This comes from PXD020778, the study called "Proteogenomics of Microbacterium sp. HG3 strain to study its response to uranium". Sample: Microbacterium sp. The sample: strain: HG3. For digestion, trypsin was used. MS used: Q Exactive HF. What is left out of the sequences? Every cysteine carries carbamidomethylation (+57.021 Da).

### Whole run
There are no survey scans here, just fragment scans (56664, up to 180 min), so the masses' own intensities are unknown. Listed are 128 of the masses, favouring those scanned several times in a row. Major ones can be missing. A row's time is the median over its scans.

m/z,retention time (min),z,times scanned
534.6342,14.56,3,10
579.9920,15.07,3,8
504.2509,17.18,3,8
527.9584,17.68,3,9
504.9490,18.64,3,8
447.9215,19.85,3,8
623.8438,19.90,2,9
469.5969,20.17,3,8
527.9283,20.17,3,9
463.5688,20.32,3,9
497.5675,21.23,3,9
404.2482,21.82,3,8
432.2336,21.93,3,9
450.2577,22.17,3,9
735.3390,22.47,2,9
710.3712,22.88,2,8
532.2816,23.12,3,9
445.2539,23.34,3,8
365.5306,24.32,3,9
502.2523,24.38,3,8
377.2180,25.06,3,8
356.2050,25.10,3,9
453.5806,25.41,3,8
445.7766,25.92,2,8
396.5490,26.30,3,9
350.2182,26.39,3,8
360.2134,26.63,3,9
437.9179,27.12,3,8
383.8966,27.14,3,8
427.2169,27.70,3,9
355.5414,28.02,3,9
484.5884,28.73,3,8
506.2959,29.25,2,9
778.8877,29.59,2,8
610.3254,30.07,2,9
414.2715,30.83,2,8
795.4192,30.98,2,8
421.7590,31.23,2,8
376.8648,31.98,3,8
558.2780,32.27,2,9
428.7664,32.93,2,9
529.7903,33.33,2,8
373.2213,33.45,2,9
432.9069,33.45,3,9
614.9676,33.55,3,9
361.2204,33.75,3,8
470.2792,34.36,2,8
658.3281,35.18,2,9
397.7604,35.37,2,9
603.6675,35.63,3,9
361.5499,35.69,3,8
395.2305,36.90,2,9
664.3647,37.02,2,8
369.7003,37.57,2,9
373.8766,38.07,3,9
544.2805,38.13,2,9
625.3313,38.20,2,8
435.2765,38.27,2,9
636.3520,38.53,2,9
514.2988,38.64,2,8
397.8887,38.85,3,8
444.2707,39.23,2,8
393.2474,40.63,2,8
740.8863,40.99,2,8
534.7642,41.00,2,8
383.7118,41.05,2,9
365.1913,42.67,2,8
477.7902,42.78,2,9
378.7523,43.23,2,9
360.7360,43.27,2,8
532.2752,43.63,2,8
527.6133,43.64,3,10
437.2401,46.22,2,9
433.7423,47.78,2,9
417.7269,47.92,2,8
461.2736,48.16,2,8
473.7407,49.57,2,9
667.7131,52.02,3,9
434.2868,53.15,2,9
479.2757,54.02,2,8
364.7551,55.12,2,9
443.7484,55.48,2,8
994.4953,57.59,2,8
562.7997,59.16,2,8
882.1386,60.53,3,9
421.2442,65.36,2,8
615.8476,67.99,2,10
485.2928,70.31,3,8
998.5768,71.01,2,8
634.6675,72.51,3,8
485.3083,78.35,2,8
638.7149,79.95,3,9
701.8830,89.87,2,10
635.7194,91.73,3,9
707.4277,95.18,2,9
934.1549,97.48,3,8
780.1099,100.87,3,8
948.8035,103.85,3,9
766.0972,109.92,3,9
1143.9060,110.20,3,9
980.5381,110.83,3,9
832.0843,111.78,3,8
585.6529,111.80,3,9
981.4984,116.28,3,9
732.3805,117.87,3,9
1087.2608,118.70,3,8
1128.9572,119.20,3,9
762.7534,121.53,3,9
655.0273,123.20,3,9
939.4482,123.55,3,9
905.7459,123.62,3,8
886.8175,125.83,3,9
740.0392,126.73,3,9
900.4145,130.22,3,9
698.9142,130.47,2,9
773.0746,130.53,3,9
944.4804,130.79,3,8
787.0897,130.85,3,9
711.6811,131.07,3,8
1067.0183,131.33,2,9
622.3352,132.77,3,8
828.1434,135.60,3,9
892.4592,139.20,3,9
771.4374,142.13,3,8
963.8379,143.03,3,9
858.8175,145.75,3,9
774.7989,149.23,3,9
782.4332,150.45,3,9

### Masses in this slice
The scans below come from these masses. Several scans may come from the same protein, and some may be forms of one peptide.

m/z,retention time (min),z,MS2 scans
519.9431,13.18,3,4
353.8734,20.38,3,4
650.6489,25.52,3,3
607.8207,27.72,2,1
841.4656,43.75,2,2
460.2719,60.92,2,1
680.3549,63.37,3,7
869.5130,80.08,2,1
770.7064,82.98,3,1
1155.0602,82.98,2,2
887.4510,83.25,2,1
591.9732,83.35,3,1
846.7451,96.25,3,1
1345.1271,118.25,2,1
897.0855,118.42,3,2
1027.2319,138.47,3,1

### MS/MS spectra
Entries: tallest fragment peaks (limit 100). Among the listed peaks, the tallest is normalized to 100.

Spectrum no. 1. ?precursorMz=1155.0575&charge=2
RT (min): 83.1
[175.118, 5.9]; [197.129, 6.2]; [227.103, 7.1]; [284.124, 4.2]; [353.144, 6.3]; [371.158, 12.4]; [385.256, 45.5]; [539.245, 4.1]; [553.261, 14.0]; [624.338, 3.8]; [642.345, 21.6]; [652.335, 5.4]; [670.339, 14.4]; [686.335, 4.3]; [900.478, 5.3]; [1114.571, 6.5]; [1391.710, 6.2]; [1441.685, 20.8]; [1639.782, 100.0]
Possible peptides: {"VPEGSSLPTPDDVDTLDADPLR": 0.90}
Identified fragments: y1+ 175.118, b2+ 197.129, internal PE 227.103, internal PEG 284.124, internal PEGS 371.158, y3+ 385.256, b6-H2O+ 539.245, a7+ 642.345, b7-H2O+ 652.335, b7+ 670.339, y8+ 900.478, y10+ 1114.571, y13+ 1441.685, y15+ 1639.782

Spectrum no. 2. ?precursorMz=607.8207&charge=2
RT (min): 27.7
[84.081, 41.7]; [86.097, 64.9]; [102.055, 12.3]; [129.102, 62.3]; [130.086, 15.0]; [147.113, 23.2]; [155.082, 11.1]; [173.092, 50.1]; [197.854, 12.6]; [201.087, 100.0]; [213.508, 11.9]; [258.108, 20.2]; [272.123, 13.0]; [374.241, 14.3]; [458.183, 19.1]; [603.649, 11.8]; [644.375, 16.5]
Possible peptides: {"AEADAIAAQKVGA": 0.90}
Identified fragments: imm. K-NH3 84.081, imm. L/I 86.097, imm. E 102.055, a2+ 173.092, b2+ 201.087, internal ADA 258.108, b3+ 272.123, y4+ 374.241, b5+ 458.183, y7+ 644.375

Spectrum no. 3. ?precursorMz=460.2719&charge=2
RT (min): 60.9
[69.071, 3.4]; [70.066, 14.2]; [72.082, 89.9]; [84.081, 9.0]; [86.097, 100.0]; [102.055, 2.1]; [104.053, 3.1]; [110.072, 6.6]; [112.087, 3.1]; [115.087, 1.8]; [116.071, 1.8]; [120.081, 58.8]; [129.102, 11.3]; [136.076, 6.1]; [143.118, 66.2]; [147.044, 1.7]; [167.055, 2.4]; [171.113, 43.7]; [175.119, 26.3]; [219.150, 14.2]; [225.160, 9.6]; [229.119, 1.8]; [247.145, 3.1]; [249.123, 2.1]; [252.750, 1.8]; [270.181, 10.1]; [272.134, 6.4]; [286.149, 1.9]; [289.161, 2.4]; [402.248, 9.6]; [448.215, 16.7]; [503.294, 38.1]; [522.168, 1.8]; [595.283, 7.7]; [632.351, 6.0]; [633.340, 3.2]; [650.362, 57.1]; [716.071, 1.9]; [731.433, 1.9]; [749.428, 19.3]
Possible peptides: {"GLVFTLNR": 0.99}
Identified fragments: imm. V 72.082, imm. L/I 86.097, imm. R-NH3 112.087, imm. F 120.081, a2+ 143.118, b2+ 171.113, y1+ 175.119, internal VF-CO 219.150, internal VF 247.145, internal FT 249.123, b3+ 270.181, y2-NH3+ 272.134, y2+ 289.161, y3+ 402.248, y4+ 503.294, y5-H2O+ 632.351, y5-NH3+ 633.340, y5+ 650.362, y6+ 749.428

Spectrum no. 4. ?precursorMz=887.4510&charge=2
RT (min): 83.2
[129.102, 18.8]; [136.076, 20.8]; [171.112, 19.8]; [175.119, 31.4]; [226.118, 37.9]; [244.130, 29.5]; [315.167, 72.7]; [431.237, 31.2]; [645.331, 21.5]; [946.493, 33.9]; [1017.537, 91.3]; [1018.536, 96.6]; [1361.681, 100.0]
Possible peptides: {"GSVAVDDIATTVVDAANR": 0.90}
Identified fragments: internal VA 171.112, y1+ 175.119, b3-H2O+ 226.118, b3+ 244.130, b4+ 315.167, y4+ 431.237, y6+ 645.331, y9+ 946.493, y10+ 1017.537, y10+ 13C 1018.536

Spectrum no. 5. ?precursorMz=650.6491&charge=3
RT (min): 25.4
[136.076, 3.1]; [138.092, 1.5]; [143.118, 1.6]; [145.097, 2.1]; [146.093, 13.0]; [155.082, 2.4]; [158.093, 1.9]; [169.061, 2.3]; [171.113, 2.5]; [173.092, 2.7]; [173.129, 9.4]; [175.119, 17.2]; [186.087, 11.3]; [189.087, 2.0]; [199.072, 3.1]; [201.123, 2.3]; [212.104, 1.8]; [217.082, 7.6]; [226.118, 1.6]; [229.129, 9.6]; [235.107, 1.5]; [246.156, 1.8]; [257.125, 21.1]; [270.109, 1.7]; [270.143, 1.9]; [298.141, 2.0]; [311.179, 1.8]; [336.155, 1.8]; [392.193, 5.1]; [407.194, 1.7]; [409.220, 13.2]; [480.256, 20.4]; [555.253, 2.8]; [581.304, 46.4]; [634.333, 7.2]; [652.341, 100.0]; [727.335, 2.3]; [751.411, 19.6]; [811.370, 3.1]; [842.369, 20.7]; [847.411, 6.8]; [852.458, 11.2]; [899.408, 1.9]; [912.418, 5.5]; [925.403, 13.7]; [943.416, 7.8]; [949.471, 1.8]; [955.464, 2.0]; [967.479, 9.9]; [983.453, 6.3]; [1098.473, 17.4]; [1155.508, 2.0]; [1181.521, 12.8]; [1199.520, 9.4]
Possible peptides: {"AGQPGREDTADTVATAYAR": 0.99}
Identified fragments: imm. Y 136.076, internal VA-CO 143.118, internal TA-CO 145.097, internal PG 155.082, y1-NH3+ 158.093, internal VA 171.113, internal TA 173.092, internal TV-CO 173.129, y1+ 175.119, internal GQ 186.087, internal DT-CO 189.087, internal DT-H2O 199.072, internal TV 201.123, internal DT 217.082, internal QP 226.118, a3+ 229.129, internal AY 235.107, y2+ 246.156, b3+ 257.125, internal TAY 336.155, y3-NH3+ 392.193, internal ATAY 407.194, y3+ 409.220, y4+ 480.256, internal PGRED 555.253, y5+ 581.304, y6-H2O+ 634.333, y6+ 652.341, b15-NH3++ 727.335, y7+ 751.411, b8+ 811.370, y16++ 847.411, y8+ 852.458, b9+ 912.418, y9-H2O+ 949.471, a10+ 955.464, y9+ 967.479, b10+ 983.453, b11+ 1098.473, b12-H2O+ 1181.521, b12+ 1199.520

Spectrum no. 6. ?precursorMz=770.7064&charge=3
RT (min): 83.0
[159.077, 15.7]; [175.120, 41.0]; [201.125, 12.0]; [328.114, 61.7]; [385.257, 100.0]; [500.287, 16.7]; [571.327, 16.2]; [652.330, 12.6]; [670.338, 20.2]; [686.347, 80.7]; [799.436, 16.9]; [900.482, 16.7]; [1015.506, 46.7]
Possible peptides: {"VPEGSSLPTPDDVDTLDADPLR isolated at M+1": 0.90}
Identified fragments: y1+ 175.120, internal SL 201.125, internal PDD 328.114, y3+ 385.257, y4+ 500.287, y5+ 571.327, b7-H2O+ 652.330, b7+ 670.338, y6+ 686.347, y7+ 799.436, y8+ 900.482, y9+ 1015.506

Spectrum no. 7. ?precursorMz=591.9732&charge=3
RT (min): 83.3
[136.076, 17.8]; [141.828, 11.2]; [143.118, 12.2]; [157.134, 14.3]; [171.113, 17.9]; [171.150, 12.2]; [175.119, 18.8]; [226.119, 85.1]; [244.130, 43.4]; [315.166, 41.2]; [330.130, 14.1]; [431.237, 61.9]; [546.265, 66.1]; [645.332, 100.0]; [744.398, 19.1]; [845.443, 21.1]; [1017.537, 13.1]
Same neutral mass as scan 4, in a different charge state and at about the same time. Recurring here: scan 4's b3+, b4+, y1+, y4+, y6+ and y10+.
Possible peptides: {"GSVAVDDIATTVVDAANR": 0.99}
Identified fragments: internal VA-CO 143.118, internal VA 171.113, y1+ 175.119, b3-H2O+ 226.119, b3+ 244.130, b4+ 315.166, internal VDD 330.130, y4+ 431.237, y5+ 546.265, y6+ 645.332, y7+ 744.398, y8+ 845.443, y10+ 1017.537

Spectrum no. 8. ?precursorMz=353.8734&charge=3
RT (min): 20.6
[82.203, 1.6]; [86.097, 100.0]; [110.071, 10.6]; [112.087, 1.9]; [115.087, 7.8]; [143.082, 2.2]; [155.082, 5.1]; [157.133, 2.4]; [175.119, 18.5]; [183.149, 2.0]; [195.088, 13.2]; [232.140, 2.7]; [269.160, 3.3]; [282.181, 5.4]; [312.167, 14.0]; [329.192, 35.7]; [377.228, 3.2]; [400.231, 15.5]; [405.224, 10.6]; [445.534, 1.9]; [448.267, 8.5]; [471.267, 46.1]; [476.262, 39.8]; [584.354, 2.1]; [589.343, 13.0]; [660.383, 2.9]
Possible peptides: {"HGPIAIAAPGR": 0.85, "HGPLAIAAPGR": 0.10}
Identified fragments for the leading candidate: imm. L/I 86.097, imm. H 110.071, imm. R-NH3 112.087, internal AA-CO 115.087, internal AA 143.082, internal GP 155.082, y1+ 175.119, b2+ 195.088, y2+ 232.140, internal PIA 282.181, y3-NH3+ 312.167, y3+ 329.192, a4+ 377.228, y4+ 400.231, b4+ 405.224, a5+ 448.267, y5+ 471.267, b5+ 476.262, y6+ 584.354, b6+ 589.343, b7+ 660.383

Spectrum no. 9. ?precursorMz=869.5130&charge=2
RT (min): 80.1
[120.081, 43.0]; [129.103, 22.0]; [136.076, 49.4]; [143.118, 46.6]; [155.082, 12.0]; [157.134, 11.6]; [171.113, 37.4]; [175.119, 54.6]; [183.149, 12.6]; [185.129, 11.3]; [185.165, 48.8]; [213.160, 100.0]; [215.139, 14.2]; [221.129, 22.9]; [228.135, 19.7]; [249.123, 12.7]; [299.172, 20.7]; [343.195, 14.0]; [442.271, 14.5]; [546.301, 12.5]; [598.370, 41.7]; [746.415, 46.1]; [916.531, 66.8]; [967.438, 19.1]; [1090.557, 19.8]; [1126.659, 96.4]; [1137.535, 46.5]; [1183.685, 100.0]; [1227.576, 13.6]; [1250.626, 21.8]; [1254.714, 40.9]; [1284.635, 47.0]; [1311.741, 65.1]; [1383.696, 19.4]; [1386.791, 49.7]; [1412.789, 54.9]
Possible peptides: {"VLITGAGPIGIVTAQTAR": 0.99}
Identified fragments: internal IG-CO 143.118, internal GP 155.082, internal IG 171.113, y1+ 175.119, a2+ 185.165, b2+ 213.160, internal IT 215.139, internal ITGA 343.195, y5+ 546.301, y7+ 746.415, y9+ 916.531, y11+ 1126.659, y12+ 1183.685, y13+ 1254.714, y14+ 1311.741, y15+ 1412.789

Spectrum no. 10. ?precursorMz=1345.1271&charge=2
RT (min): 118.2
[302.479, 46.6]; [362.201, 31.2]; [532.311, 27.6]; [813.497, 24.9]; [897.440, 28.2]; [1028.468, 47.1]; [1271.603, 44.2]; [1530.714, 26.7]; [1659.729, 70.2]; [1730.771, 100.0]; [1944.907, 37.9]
Possible peptides: {"EGTTIDGATLAECVTAAMTDTAGFSAK": 0.90}
Identified fragments: y9+ 897.440, y10+ 1028.468, y13+ 1271.603, y15+ 1530.714, y16+ 1659.729, y17+ 1730.771, y19+ 1944.907

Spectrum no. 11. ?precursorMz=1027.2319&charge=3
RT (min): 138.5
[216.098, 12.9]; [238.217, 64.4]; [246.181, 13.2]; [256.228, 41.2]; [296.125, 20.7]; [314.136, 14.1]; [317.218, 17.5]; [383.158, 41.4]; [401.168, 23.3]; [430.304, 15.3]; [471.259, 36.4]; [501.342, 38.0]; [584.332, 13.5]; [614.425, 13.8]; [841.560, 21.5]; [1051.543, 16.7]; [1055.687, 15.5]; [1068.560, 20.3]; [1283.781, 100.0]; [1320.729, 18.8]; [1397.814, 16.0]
Possible peptides: {"LANTAIQNLEPSESLTNPMTLVQIALAVK": 0.90}
Identified fragments: internal NT 216.098, y2+ 246.181, internal EPS-H2O 296.125, internal EPS 314.136, y3+ 317.218, internal PSES 401.168, y4+ 430.304, b5+ 471.259, y5+ 501.342, b6+ 584.332, y6+ 614.425, y8+ 841.560, b10-NH3+ 1051.543, y10+ 1055.687, b10+ 1068.560, y12+ 1283.781, y13+ 1397.814

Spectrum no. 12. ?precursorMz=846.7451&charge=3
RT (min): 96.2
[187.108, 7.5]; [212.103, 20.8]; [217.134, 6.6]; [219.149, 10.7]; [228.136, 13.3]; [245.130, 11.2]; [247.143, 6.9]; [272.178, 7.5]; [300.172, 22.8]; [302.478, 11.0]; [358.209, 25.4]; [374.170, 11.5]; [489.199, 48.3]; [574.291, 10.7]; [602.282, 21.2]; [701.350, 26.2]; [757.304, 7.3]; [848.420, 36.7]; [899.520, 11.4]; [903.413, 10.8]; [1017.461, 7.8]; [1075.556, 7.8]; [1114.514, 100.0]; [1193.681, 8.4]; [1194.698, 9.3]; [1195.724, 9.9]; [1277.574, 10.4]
Possible peptides: {"SVPFEDIVFVQYPNGTDSANPNK": 0.90}
Identified fragments: b2+ 187.108, y3+ 358.209, internal PFE 374.170, internal PFED 489.199, internal PFEDI 602.282, internal PFEDIV 701.350, y9+ 903.413, y10+ 1017.461, y11+ 1114.514, y12+ 1277.574

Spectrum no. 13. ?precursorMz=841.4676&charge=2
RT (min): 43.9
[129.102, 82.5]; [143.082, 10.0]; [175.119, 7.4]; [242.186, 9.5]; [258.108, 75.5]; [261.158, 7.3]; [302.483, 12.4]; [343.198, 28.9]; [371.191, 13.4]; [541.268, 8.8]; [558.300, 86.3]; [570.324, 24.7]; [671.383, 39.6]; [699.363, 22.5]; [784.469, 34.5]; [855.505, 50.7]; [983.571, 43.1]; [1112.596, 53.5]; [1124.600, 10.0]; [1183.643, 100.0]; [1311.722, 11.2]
Possible peptides: {"AADLKAEQALLPASGAR": 0.99}
Identified fragments: b2+ 143.082, y1+ 175.119, internal LK 242.186, b3+ 258.108, a4+ 343.198, b4+ 371.191, y6-NH3+ 541.268, y6+ 558.300, b6+ 570.324, y7+ 671.383, b7+ 699.363, y8+ 784.469, y9+ 855.505, y10+ 983.571, y11+ 1112.596, y12+ 1183.643, y13+ 1311.722

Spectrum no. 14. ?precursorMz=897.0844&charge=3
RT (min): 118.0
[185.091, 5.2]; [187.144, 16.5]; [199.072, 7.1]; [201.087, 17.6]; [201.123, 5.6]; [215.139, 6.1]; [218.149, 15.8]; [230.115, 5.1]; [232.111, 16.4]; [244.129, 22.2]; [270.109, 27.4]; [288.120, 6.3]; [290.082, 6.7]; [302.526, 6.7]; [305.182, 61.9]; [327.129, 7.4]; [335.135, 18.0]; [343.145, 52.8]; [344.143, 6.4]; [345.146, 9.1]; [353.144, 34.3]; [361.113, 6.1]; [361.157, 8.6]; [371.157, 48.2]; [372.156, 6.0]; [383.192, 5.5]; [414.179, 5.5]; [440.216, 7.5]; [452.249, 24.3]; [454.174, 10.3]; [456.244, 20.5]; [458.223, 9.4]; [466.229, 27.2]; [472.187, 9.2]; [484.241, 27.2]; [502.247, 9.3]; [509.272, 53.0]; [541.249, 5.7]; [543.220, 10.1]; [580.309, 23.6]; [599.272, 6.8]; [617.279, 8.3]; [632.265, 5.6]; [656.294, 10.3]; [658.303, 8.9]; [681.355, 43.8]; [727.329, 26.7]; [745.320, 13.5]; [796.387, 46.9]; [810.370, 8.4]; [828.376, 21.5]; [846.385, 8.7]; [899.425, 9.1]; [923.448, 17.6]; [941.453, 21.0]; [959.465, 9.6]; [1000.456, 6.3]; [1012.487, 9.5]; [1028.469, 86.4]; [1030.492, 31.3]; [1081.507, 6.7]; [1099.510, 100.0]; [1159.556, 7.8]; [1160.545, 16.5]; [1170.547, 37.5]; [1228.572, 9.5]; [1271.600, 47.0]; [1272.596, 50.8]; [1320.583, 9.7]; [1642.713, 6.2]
Possible peptides: {"EGTTIDGATLAECVTAAMTDTAGFSAK": 0.99}
Identified fragments: internal TI-CO 187.144, internal AE 201.087, y2-NH3+ 201.123, internal TI 215.139, y2+ 218.149, internal GAT 230.115, internal TAA 244.129, b3-H2O+ 270.109, b3+ 288.120, internal EC 290.082, y3+ 305.182, b4-H2O+ 371.157, y9-H2O++ 440.216, y4+ 452.249, b5-H2O+ 484.241, b5+ 502.247, y5+ 509.272, y11-H2O++ 541.249, y6+ 580.309, b6-H2O+ 599.272, b6+ 617.279, b7-H2O+ 656.294, y7+ 681.355, b8-H2O+ 727.329, y8+ 796.387, b9-H2O+ 828.376, b9+ 846.385, b10-H2O+ 941.453, b10+ 959.465, b11-H2O+ 1012.487, y10+ 1028.469, b11+ 1030.492, y11-H2O+ 1081.507, y11+ 1099.510, b12+ 1159.556, y12+ 1170.547, y13+ 1271.600, y13+ 13C 1272.596, y16-NH3+ 1642.713

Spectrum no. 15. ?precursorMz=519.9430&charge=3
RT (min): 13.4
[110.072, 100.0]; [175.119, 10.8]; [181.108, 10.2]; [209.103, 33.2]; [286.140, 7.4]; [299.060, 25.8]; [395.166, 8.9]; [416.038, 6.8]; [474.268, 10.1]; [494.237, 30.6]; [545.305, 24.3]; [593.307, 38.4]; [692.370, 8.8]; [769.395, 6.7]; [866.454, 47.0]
Possible peptides: {"HADAVVVPSHAVAER": 0.99}
Identified fragments: imm. H 110.072, y1+ 175.119, a2+ 181.108, b2+ 209.103, internal DAV 286.140, b4+ 395.166, y4+ 474.268, b5+ 494.237, y5+ 545.305, b6+ 593.307, b7+ 692.370, y7+ 769.395, y8+ 866.454

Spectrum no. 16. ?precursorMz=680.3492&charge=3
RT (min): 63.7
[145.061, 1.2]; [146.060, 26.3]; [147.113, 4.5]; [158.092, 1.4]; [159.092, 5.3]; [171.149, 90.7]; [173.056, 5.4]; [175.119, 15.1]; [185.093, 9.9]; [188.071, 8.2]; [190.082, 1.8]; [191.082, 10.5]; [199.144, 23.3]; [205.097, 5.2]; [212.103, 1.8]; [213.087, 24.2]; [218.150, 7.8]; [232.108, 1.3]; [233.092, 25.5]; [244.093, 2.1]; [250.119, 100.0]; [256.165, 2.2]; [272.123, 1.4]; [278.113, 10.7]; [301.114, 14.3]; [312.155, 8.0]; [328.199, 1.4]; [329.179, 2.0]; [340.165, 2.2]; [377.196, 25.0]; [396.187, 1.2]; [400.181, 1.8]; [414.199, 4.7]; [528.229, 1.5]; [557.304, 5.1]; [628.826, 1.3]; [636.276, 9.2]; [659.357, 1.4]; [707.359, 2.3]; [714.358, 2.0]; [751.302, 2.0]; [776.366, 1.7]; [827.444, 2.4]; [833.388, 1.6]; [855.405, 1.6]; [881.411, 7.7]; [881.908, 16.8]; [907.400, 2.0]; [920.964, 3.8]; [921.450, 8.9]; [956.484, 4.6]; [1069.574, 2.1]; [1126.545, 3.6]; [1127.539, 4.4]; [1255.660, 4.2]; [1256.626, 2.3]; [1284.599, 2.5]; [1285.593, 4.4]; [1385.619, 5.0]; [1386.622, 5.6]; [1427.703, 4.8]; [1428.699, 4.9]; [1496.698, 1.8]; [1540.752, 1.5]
Possible peptides: {"VVGDQLGDWLERNPNQAK": 0.99}
Identified fragments: y1+ 147.113, imm. W 159.092, a2+ 171.149, b2+ 199.144, y2+ 218.150, b3+ 256.165, internal VGD 272.123, internal GDQ 301.114, y3-H2O+ 328.199, y3-NH3+ 329.179, internal VGDQ 400.181, internal GDQL 414.199, y5+ 557.304, y12++ 714.358, y7+ 827.444, y8+ 956.484, y9+ 1069.574, y10+ 1255.660, y12+ 1427.703, y12+ 13C 1428.699
Probably mixed in: NYPDVSEVLDRDGSDAMR/3 at m/z 680.31, with y1+ 175.119, b2+ 278.113, y3+ 377.196, y6+ 636.276, y7+ 751.302, y8+ 907.400

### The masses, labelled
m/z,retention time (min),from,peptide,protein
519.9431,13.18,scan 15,HADAVVVPSHAVAER,Glycosyl transferase (A0A4Y4B5A6)
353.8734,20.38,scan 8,HGPIAIAAPGR,SIS domain-containing protein (A0A4Y4B3V6)
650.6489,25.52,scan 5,AGQPGREDTADTVATAYAR,-
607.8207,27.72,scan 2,AEADAIAAQKVGA,-
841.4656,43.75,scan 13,AADLKAEQALLPASGAR,SIS domain-containing protein (A0A4Y4B3V6)
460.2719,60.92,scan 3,GLVFTLNR,-
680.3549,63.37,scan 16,VVGDQLGDWLERNPNQAK,-
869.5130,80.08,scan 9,VLITGAGPIGIVTAQTAR,-
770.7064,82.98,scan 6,VPEGSSLPTPDDVDTLDADPLR isolated at M+1,-
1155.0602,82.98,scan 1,VPEGSSLPTPDDVDTLDADPLR,-
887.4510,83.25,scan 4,GSVAVDDIATTVVDAANR,-
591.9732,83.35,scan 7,GSVAVDDIATTVVDAANR,-
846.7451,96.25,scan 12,SVPFEDIVFVQYPNGTDSANPNK,Transcriptional regulator (A0A4Y4BD37)
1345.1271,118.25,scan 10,EGTTIDGATLAECVTAAMTDTAGFSAK,-
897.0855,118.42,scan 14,EGTTIDGATLAECVTAAMTDTAGFSAK,-
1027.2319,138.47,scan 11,LANTAIQNLEPSESLTNPMTLVQIALAVK,Transcriptional regulator (A0A4Y4BD37)

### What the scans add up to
- Scans 8 and 13: 2 peptides of SIS domain-containing protein (MLI01_00550, A0A4Y4B3V6, Microbacterium maritypicum). These scans cover residues 24-40 and 222-232 of its 298 residues.
- Scans 11 and 12: 2 peptides of Transcriptional regulator (MLI01_27080, A0A4Y4BD37, Microbacterium maritypicum). These scans cover residues 281-332 of its 417 residues.